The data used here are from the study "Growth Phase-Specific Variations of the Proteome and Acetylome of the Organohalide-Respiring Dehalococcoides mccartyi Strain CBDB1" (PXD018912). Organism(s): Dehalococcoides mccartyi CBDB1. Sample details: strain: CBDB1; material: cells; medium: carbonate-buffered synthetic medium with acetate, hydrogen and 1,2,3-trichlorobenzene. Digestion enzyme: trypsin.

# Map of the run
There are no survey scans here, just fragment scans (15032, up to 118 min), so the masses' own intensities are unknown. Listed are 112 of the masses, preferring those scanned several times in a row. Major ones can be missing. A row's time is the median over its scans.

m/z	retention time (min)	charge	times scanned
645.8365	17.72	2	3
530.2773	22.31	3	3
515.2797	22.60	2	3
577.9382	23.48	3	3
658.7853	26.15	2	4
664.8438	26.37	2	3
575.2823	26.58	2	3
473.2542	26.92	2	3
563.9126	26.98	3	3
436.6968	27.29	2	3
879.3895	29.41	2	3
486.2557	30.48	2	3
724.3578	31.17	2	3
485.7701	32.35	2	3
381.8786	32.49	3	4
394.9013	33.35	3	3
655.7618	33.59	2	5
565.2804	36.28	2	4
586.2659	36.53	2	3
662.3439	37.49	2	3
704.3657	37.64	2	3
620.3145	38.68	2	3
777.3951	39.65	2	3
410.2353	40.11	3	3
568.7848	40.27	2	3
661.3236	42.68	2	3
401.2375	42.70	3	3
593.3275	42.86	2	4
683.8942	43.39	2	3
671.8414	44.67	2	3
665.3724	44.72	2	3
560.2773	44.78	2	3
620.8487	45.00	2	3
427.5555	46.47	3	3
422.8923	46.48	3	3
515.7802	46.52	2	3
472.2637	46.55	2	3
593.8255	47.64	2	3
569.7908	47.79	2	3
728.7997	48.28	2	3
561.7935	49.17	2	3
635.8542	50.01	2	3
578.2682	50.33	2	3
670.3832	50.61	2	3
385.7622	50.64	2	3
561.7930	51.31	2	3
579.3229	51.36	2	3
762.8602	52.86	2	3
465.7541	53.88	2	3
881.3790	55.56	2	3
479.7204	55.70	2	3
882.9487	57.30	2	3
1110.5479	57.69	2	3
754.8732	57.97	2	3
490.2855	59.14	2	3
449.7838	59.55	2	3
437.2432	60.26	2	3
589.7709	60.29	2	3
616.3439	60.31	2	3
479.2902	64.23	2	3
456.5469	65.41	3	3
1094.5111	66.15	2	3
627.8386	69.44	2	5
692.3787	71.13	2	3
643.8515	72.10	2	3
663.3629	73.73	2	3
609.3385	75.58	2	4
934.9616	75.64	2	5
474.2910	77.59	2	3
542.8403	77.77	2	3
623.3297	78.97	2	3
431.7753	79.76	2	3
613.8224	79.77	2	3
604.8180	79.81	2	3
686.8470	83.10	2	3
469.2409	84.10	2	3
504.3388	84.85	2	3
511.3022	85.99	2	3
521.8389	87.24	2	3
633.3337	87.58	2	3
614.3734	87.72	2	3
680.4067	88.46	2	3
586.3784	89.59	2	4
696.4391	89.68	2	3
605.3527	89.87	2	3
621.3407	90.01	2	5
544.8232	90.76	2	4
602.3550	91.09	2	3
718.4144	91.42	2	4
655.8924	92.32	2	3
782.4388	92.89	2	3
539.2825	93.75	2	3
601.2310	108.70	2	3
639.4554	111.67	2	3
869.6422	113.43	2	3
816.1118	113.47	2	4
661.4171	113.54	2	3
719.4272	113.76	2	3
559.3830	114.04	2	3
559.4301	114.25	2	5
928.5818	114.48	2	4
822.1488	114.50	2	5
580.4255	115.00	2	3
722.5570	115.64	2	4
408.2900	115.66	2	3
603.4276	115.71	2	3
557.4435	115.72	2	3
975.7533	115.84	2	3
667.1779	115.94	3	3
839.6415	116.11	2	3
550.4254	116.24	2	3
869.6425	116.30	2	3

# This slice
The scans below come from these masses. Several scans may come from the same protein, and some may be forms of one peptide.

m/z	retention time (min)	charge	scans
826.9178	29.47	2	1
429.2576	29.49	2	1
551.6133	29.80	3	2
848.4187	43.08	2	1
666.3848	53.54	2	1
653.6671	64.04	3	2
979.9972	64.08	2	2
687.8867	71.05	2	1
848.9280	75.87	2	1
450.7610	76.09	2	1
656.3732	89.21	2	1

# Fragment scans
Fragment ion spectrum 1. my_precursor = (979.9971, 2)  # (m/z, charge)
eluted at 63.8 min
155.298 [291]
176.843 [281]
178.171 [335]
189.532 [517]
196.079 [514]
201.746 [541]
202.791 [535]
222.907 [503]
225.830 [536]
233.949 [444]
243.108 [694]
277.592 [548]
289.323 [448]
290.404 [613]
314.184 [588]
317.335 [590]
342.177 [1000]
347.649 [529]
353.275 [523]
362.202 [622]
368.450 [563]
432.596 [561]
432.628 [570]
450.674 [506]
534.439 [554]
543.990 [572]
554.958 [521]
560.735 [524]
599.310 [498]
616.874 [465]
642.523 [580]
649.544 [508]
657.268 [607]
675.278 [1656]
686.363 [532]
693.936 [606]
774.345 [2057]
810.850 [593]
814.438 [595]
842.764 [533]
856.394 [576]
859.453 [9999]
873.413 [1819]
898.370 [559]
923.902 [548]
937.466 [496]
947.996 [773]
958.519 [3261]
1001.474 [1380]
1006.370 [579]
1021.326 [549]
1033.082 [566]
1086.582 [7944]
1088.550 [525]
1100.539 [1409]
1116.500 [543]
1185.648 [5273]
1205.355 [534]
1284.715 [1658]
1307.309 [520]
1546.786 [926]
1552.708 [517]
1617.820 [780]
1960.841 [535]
Peak annotations: b3 at 243.108, a4 at 314.184, b4 at 342.177, y3 at 362.202, b7-H2O at 657.268, b7 at 675.278, b8 at 774.345, b9-NH3 at 856.394, y8 at 859.453, b9 at 873.413, parent-CH4SO++ at 947.996, y9 at 958.519, b11 at 1001.474, y11 at 1086.582, b12 at 1100.539, y12 at 1185.648, y13 at 1284.715, y15 at 1546.786, y16 at 1617.820
First choice: GGQVADM[+15.9949]VVGAVPESALSQK
Assignment confidence: 90%
Protein: Thioredoxin (trx, A0A916KM61)

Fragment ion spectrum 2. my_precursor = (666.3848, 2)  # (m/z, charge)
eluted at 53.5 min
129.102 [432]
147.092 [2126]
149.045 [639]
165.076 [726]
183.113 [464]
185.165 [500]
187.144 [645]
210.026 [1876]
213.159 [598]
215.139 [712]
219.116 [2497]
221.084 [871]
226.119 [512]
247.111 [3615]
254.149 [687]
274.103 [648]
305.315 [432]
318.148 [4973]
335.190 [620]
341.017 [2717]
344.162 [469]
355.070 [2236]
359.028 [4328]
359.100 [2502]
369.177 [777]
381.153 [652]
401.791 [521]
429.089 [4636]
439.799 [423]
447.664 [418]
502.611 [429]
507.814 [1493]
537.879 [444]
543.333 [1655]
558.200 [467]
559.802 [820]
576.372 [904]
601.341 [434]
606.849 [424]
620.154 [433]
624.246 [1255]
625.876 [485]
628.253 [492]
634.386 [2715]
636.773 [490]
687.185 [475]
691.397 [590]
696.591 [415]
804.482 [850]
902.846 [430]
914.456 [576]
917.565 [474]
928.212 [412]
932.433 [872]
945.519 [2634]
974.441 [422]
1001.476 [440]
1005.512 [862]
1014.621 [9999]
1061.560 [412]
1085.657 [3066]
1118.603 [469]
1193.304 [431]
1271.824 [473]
Peak annotations: y1-H2O at 129.102, b2-CH4SO at 183.113, a2 at 219.116, b2 at 247.111, b3-CH4SO at 254.149, b3 at 318.148, y3 at 335.190, y9++ at 507.814, y10++ at 543.333, y5 at 576.372, parent-CH4SO++ at 634.386, y6 at 691.397, y7 at 804.482, y8 at 917.565, y9 at 1014.621, y10 at 1085.657
First choice: M[+15.9949]VAPIIDKLSTK
Assignment confidence: 99%
Protein: Thioredoxin (trx, A0A916KM61)

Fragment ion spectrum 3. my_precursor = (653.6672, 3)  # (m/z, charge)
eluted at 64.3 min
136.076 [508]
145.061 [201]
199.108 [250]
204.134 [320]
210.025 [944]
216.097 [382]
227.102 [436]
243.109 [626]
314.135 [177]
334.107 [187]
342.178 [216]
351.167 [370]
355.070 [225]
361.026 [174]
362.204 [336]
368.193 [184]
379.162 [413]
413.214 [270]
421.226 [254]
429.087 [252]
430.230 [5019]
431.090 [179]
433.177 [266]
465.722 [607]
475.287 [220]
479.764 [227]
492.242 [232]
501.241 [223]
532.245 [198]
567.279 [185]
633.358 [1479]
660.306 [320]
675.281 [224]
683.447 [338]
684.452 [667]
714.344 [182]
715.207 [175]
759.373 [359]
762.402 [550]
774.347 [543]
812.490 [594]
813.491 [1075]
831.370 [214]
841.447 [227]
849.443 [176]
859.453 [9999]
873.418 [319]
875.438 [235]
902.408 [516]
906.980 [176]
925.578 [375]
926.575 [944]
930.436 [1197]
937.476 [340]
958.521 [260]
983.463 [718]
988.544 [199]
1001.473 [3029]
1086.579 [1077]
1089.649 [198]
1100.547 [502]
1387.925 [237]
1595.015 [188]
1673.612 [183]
The same neutral mass as scan 1, in a different charge state and at about the same time. Shared peaks include scan 1's b8, b9, b11, b12, y3, y8, y9 and y11.
Peak annotations: PE-CO internal at 199.108, PE internal at 227.102, b3 at 243.109, PES internal at 314.135, ADM[+15.9949] internal at 334.107, b4 at 342.178, y3 at 362.204, b5 at 413.214, y8-H2O++ at 421.226, y8++ at 430.230, VADM[+15.9949] internal at 433.177, y4 at 475.287, y9++ at 479.764, y6 at 633.358, b7 at 675.281, y7 at 762.402, b8 at 774.347, y8-H2O at 841.447, y8 at 859.453, b9 at 873.418, b10 at 930.436, b11-CH4SO at 937.476, y9 at 958.521, b11-H2O at 983.463, b11 at 1001.473, y11 at 1086.579, b12 at 1100.547
First choice: GGQVADM[+15.9949]VVGAVPESALSQK
Assignment confidence: 99%
Protein: Thioredoxin (trx, A0A916KM61)
Likely also present: SGAYIEGPVLIGK (2+), giving b2 at 145.061, y2 at 204.134, b3 at 216.097, b4 at 379.162, b5 at 492.242, y7 at 683.447, y8 at 812.490, y9 at 925.578

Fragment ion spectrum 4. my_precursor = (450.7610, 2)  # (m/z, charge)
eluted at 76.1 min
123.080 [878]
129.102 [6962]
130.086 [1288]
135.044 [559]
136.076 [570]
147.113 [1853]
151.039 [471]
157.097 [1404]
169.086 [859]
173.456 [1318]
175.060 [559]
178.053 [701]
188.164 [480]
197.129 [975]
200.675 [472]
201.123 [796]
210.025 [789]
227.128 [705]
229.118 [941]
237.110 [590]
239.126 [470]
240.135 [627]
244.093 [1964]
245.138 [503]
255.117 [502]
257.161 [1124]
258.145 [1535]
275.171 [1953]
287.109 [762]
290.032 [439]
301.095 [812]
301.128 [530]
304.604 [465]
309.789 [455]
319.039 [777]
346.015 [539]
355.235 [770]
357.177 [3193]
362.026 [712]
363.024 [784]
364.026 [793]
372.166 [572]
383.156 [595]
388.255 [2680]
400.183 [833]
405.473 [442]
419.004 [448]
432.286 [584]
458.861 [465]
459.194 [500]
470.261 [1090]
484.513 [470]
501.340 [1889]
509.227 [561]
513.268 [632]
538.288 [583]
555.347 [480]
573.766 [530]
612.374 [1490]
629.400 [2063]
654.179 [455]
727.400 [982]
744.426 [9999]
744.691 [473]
Peak annotations: a1 at 129.102, y1-NH3 at 130.086, y1 at 147.113, b1 at 157.097, DQ internal at 244.093, y2-H2O at 257.161, y2-NH3 at 258.145, y2 at 275.171, QLI internal at 355.235, DQL internal at 357.177, b3-NH3 at 383.156, y3 at 388.255, b3 at 400.183, DQLI internal at 470.261, y4 at 501.340, b4 at 513.268, y5-NH3 at 612.374, y5 at 629.400, y6-NH3 at 727.400, y6 at 744.426
First choice: [+43.0058]-IDQLIQK
Assignment confidence: 65%
Competing matches: [+43.0058]-IDQLLQK (confidence 25%)
These differ only by I and L, which have the same mass.
Protein: Thioredoxin (trx, A0A916KM61)

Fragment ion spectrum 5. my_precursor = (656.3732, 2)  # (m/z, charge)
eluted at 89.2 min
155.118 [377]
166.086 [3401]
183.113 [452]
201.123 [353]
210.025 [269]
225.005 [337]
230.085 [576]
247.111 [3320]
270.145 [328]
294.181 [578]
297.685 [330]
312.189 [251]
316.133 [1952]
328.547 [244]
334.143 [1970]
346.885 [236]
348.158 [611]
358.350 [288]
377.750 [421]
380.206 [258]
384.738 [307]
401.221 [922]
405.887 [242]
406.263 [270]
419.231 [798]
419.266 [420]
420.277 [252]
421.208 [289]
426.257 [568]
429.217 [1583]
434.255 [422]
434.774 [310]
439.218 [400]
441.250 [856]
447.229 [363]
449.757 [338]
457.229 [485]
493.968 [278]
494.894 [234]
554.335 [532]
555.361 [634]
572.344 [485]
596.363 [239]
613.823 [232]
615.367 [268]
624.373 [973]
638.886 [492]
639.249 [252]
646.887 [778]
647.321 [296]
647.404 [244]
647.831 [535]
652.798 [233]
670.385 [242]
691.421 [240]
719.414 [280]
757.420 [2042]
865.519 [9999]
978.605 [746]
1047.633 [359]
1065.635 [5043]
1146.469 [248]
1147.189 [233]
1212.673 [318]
Peak annotations: b2-CH4SO at 183.113, SI internal at 201.123, b2 at 247.111, b3-CH4SO at 270.145, y2 at 294.181, IPT internal at 312.189, b3-H2O at 316.133, b3 at 334.143, M[+15.9949]SI internal at 348.158, y6++ at 384.738, a4 at 419.231, b4-H2O at 429.217, y3 at 441.250, b4 at 447.229, y4 at 554.335, PTLLF internal at 572.344, parent-CH4SO++ at 624.373, PTLLFF internal at 719.414, y7 at 865.519, y8 at 978.605, y9-H2O at 1047.633, y9 at 1065.635, y10 at 1212.673
First choice: VM[+15.9949]SIPTLLFFK
Assignment confidence: 99%
Protein: Thioredoxin (trx, A0A916KM61)

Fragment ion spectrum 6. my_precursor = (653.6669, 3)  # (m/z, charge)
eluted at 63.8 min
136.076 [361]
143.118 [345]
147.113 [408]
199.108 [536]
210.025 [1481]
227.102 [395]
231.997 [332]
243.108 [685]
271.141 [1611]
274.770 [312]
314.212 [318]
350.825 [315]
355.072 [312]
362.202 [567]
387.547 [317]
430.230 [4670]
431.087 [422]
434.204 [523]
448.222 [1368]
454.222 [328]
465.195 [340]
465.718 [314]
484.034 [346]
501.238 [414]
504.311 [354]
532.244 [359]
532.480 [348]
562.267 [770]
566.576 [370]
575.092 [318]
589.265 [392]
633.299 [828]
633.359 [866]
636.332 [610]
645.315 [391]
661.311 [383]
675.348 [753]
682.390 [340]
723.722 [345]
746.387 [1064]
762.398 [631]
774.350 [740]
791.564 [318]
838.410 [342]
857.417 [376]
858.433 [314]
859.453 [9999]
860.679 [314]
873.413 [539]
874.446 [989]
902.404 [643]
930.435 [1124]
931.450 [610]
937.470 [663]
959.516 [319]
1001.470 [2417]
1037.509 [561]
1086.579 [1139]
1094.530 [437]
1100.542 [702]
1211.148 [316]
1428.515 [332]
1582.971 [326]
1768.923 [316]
Same neutral mass as scan 1, in a different charge state and at about the same time. Recurring here: that scan's b3, b8, b9, b11, b12, y3, y8 and y11.
Peak annotations: y1 at 147.113, PE-CO internal at 199.108, PE internal at 227.102, b3 at 243.108, y3 at 362.202, y8++ at 430.230, y6 at 633.359, y7 at 762.398, b8 at 774.350, y8 at 859.453, b9 at 873.413, b10 at 930.435, b11-CH4SO at 937.470, b11 at 1001.470, y11 at 1086.579, b12 at 1100.542
First choice: GGQVADM[+15.9949]VVGAVPESALSQK
Assignment confidence: 99%
Protein: Thioredoxin (trx, A0A916KM61)

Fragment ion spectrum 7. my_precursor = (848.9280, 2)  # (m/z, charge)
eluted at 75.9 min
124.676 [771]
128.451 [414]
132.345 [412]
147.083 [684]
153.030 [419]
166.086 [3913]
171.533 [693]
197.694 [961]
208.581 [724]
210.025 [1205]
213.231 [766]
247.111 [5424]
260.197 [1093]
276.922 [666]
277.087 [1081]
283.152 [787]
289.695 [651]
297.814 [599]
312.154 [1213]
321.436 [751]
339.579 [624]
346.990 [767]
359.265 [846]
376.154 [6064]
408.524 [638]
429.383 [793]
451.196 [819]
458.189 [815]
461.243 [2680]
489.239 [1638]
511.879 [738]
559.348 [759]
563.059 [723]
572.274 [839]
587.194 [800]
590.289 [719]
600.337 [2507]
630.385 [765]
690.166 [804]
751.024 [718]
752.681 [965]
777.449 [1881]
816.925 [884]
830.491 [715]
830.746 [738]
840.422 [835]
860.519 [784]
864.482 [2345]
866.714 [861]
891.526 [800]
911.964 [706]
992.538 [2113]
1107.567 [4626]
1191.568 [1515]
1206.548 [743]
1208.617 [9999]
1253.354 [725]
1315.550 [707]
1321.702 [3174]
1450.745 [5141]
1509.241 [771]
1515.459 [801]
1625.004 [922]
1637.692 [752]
Peak annotations: b2 at 247.111, y2 at 260.197, M[+15.9949]E internal at 277.087, b3-CH4SO at 312.154, y3 at 359.265, b3 at 376.154, a4 at 461.243, b4 at 489.239, y5 at 559.348, b5-H2O at 572.274, b5 at 590.289, y6 at 630.385, y7 at 777.449, parent-CH4SO++ at 816.925, parent-NH3++ at 840.422, y8 at 864.482, y9 at 992.538, y10 at 1107.567, y11 at 1208.617, y12 at 1321.702, y13 at 1450.745
First choice: VM[+15.9949]EITDQSFAAEVLK
Assignment confidence: 99%
Protein: Thioredoxin (trx, A0A916KM61)

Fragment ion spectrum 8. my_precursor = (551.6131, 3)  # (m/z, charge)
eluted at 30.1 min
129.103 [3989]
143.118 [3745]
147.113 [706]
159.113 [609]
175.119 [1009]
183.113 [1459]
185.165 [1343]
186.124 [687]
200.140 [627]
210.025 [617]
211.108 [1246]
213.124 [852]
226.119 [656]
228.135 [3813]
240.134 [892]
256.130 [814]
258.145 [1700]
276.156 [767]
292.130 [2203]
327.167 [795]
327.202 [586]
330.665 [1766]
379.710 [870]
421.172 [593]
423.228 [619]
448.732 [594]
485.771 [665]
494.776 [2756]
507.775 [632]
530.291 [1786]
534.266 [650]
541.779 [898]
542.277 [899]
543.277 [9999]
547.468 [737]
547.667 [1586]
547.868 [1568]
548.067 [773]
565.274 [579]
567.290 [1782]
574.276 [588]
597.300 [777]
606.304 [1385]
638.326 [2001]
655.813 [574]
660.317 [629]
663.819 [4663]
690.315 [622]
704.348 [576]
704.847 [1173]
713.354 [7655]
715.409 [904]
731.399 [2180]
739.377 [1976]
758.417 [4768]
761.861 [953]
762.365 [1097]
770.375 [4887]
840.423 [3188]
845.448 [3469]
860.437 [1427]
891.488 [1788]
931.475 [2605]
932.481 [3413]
Peak annotations: y1 at 175.119, a2 at 200.140, b2-NH3 at 211.108, b2 at 228.135, b3 at 327.202, b8-H2O++ at 448.732, y9++ at 541.779, y9++ isotope at 542.277, y4 at 567.290, y10-H2O++ at 597.300, y10++ at 606.304, y5 at 638.326, y11++ at 663.819, y12-H2O++ at 704.348, y12-NH3++ at 704.847, y12++ at 713.354, y6 at 739.377, y13-NH3++ at 761.861, y13-NH3++ isotope at 762.365, y13++ at 770.375, y7 at 840.423
First choice: LNVDENKTTATQYR
Assignment confidence: 99%
Protein: Thioredoxin (trx, A0A916KM61)

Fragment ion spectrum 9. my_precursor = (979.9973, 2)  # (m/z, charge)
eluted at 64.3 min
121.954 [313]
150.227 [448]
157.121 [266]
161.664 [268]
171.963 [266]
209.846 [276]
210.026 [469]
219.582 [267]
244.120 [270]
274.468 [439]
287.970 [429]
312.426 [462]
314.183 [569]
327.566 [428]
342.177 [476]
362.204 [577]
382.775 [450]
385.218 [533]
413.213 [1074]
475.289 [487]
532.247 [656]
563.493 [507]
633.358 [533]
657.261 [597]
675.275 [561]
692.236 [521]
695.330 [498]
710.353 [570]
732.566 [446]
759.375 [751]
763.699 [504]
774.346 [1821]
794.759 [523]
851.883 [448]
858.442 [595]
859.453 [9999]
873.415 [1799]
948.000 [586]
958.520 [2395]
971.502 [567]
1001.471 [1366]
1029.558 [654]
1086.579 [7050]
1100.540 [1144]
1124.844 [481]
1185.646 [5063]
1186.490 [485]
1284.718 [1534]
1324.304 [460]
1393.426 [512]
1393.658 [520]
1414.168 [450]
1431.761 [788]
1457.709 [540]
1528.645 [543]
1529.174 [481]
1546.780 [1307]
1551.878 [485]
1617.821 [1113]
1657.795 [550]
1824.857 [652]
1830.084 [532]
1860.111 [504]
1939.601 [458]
Same neutral mass as scan 3, in a different charge state and at about the same time. Recurring here: scan 3's b11, b12, y3, y4, y6, y8, y9 and y11.
Peak annotations: a4 at 314.183, b4 at 342.177, y3 at 362.204, a5 at 385.218, b5 at 413.213, y4 at 475.289, y6 at 633.358, b7-H2O at 657.261, b7 at 675.275, b8-CH4SO at 710.353, b8 at 774.346, y8 at 859.453, b9 at 873.415, parent-CH4SO++ at 948.000, y9 at 958.520, b11 at 1001.471, y10 at 1029.558, y11 at 1086.579, b12 at 1100.540, y12 at 1185.646, y13 at 1284.718, y14 at 1431.761, y15 at 1546.780, y16 at 1617.821
First choice: GGQVADM[+15.9949]VVGAVPESALSQK
Assignment confidence: 99%
Protein: Thioredoxin (trx, A0A916KM61)

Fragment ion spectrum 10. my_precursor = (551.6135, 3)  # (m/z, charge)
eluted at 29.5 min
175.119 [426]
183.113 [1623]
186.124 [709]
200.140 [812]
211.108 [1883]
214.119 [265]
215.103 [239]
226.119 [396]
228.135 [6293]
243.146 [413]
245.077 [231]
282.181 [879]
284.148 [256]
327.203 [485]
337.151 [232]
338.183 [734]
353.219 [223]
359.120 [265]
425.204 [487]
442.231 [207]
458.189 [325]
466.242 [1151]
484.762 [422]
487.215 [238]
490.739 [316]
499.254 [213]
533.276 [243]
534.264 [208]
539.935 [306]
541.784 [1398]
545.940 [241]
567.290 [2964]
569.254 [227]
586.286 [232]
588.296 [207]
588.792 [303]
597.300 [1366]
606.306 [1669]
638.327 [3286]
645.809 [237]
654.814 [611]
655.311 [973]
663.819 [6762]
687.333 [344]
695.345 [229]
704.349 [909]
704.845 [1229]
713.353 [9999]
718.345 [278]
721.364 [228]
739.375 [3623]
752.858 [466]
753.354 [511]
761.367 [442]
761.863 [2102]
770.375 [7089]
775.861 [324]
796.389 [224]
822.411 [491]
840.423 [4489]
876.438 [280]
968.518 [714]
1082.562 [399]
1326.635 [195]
Same precursor as scan 8. The peaks in common include that scan's y5, y6, y7, y9++, y10++, y11++, y12++ and y13++.
Peak annotations: y1 at 175.119, NV-CO internal at 186.124, a2 at 200.140, b2-NH3 at 211.108, NV internal at 214.119, VD internal at 215.103, b2 at 228.135, NK internal at 243.146, DE internal at 245.077, y4++ at 284.148, b3 at 327.203, y2 at 338.183, DEN internal at 359.120, b4-NH3 at 425.204, b4 at 442.231, NVDE internal at 458.189, y3 at 466.242, y8++ at 484.762, DENK internal at 487.215, b9-H2O++ at 499.254, y9-NH3++ at 533.276, y9++ at 541.784, parent-NH3+++ at 545.940, y4 at 567.290, y10-H2O++ at 597.300, y10++ at 606.306, y5 at 638.327, y11-H2O++ at 654.814, y11-NH3++ at 655.311, y11++ at 663.819, y12-H2O++ at 704.349, y12-NH3++ at 704.845, y12++ at 713.353, y6-H2O at 721.364, y6 at 739.375, y13-H2O++ at 761.367, y13-NH3++ at 761.863, y13++ at 770.375, b7-NH3 at 796.389, y7-H2O at 822.411, y7 at 840.423, y8 at 968.518, y9 at 1082.562, y11 at 1326.635
First choice: LNVDENKTTATQYR
Assignment confidence: 99%
Protein: Thioredoxin (trx, A0A916KM61)

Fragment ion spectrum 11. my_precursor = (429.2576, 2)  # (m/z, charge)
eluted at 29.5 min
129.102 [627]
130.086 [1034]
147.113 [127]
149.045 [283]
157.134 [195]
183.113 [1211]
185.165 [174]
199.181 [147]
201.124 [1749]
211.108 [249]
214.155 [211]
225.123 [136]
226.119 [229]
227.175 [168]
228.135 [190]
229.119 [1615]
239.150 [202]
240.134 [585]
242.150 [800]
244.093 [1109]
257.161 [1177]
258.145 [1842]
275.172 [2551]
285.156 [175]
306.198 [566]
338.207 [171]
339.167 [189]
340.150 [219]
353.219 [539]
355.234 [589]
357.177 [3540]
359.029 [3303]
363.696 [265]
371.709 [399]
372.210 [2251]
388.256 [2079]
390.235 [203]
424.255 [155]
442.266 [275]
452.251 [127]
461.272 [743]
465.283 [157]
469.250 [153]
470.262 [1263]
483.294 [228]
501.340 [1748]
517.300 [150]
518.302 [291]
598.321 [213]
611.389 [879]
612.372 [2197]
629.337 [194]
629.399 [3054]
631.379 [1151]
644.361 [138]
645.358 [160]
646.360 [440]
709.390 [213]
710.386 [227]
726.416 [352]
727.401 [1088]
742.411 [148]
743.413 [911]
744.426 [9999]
Peak annotations: y1-H2O at 129.102, y1-NH3 at 130.086, y1 at 147.113, LI-CO internal at 199.181, a2 at 201.124, b2-H2O at 211.108, QL-CO internal at 214.155, LI internal at 227.175, b2 at 229.119, QL internal at 242.150, DQ internal at 244.093, y2-H2O at 257.161, y2-NH3 at 258.145, y2 at 275.172, b3-H2O at 339.167, b3-NH3 at 340.150, QLI internal at 355.234, b3 at 357.177, y3 at 388.256, a4 at 442.266, b4-H2O at 452.251, b4 at 470.262, QLIQ internal at 483.294, y4 at 501.340, y5-NH3 at 612.372, y5 at 629.399, y6-H2O at 726.416, y6-NH3 at 727.401, y6 at 744.426
First choice: IDQLIQK
Assignment confidence: 50%
Competing matches: IDQLLQK (confidence 50%)
These differ only by I and L, which have the same mass.
Protein: Thioredoxin (trx, A0A916KM61)

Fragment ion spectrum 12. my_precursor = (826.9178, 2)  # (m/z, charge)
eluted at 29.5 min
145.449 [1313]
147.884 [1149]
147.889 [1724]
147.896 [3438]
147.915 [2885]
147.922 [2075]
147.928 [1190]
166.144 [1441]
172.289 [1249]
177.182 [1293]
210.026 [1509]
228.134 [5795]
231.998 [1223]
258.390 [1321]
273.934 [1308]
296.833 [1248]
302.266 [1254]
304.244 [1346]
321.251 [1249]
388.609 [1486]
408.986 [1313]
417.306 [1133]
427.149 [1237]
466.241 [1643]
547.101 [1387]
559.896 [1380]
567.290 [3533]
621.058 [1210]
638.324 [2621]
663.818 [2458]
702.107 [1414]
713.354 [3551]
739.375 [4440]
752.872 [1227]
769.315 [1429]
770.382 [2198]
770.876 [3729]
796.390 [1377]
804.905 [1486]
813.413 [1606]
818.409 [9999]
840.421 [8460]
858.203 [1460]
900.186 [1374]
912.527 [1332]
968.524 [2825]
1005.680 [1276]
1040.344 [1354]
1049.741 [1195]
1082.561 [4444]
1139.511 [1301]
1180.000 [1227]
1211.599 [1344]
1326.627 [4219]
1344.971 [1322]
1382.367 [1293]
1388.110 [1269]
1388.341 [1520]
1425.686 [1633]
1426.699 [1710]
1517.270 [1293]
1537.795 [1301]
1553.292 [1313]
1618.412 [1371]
The same neutral mass as scan 10, in a different charge state and at about the same time. Recurring here: that scan's y6, y7, y8, y9, y11, y11++, y12++ and y13++.
Peak annotations: b2 at 228.134, y3 at 466.241, y4 at 567.290, y5 at 638.324, y11++ at 663.818, y12++ at 713.354, y6 at 739.375, y13++ at 770.382, b7-NH3 at 796.390, b7 at 813.413, parent-NH3++ at 818.409, y7 at 840.421, y8 at 968.524, y9 at 1082.561, y10 at 1211.599, y11 at 1326.627, y12 at 1425.686, y12 isotope at 1426.699
First choice: LNVDENKTTATQYR
Assignment confidence: 99%
Protein: Thioredoxin (trx, A0A916KM61)

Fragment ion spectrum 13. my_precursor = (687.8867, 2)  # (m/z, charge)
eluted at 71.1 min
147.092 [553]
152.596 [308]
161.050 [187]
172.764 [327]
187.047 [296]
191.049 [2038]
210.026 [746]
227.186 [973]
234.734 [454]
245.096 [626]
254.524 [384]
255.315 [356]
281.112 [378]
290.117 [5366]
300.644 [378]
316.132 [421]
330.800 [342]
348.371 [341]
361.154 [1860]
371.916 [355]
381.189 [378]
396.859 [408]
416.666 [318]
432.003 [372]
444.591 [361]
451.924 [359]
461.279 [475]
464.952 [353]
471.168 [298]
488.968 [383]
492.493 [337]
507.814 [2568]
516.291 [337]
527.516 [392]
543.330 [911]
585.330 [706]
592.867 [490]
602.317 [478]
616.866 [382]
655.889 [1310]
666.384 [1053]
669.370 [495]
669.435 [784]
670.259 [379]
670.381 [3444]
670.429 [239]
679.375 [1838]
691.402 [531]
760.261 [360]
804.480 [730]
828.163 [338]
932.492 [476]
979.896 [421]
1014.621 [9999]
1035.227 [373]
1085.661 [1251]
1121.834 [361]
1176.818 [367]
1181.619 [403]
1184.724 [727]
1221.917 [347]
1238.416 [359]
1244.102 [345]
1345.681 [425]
Peak annotations: b1 at 191.049, b2 at 290.117, b3 at 361.154, y9++ at 507.814, y10++ at 543.330, y11++ at 592.867, parent-CH4SO++ at 655.889, parent-NH3++ at 679.375, y6 at 691.402, y7 at 804.480, y9 at 1014.621, y10 at 1085.661, y11 at 1184.724
First choice: [+43.0058]-M[+15.9949]VAPIIDKLSTK
Assignment confidence: 40%
Protein: Thioredoxin (trx, A0A916KM61), if the peptide is right

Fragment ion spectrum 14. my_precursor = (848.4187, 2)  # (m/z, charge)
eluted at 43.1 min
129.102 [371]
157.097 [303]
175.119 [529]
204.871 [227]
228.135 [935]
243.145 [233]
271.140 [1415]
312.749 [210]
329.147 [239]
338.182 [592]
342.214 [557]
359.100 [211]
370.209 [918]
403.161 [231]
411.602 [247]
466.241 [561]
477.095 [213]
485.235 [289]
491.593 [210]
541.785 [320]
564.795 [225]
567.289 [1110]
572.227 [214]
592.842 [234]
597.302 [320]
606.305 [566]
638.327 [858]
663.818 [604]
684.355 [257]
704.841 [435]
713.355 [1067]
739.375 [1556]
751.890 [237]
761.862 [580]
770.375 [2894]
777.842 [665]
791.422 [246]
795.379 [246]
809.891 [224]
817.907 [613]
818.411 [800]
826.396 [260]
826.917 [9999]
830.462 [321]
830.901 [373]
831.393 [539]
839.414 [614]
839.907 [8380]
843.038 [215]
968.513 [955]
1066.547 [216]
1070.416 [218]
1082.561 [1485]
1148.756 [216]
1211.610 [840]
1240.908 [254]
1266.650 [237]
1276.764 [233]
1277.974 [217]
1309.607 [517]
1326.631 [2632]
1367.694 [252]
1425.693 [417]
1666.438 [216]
Relative to scan 12, the neutral mass is about 43.00 Da heavier. The peaks in common include scan 12's y8, y9, y10, y11, y11++, y12, y12++ and y13++. Moved by the same mass: scan 12's b2 to 271.140.
Peak annotations: a1 at 129.102, b1 at 157.097, y1 at 175.119, a2 at 243.145, b2 at 271.140, NVD internal at 329.147, y2 at 338.182, a3 at 342.214, b3 at 370.209, y3 at 466.241, b4 at 485.235, y9++ at 541.785, y4 at 567.289, y10-H2O++ at 597.302, y10++ at 606.305, y5 at 638.327, y11++ at 663.818, y12-NH3++ at 704.841, y12++ at 713.355, y6 at 739.375, y13-NH3++ at 761.862, y13++ at 770.375, parent-H2O++ at 839.414, parent-NH3++ at 839.907, y8 at 968.513, y9 at 1082.561, y10 at 1211.610, y11-NH3 at 1309.607, y11 at 1326.631, y12 at 1425.693
First choice: [+43.0058]-LNVDENKTTATQYR
Assignment confidence: 85%
Protein: Thioredoxin (trx, A0A916KM61)

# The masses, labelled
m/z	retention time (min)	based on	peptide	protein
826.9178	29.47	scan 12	LNVDENKTTATQYR	trx
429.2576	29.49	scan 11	IDQLIQK (I or L uncertain)	trx
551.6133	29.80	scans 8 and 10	LNVDENKTTATQYR	trx
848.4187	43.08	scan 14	[+43.0058]-LNVDENKTTATQYR	trx
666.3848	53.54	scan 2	M[+15.9949]VAPIIDKLSTK	trx
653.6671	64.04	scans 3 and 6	GGQVADM[+15.9949]VVGAVPESALSQK	trx
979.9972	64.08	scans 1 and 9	GGQVADM[+15.9949]VVGAVPESALSQK	trx
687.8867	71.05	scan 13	[+43.0058]-M[+15.9949]VAPIIDKLSTK (only a guess)	trx, if the peptide is right
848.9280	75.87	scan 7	VM[+15.9949]EITDQSFAAEVLK	trx
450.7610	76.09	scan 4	[+43.0058]-IDQLIQK (I or L uncertain)	trx
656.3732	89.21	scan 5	VM[+15.9949]SIPTLLFFK	trx

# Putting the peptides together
- Scans 1, 2, 3, 4, 5, 6, 7, 8, 9, 10, 11, 12 and 14: 6 peptides of Thioredoxin (trx, A0A916KM61). These scans cover residues 2-16, 35-46 and 56-107 of its 107 residues. Scan 13 may belong here too.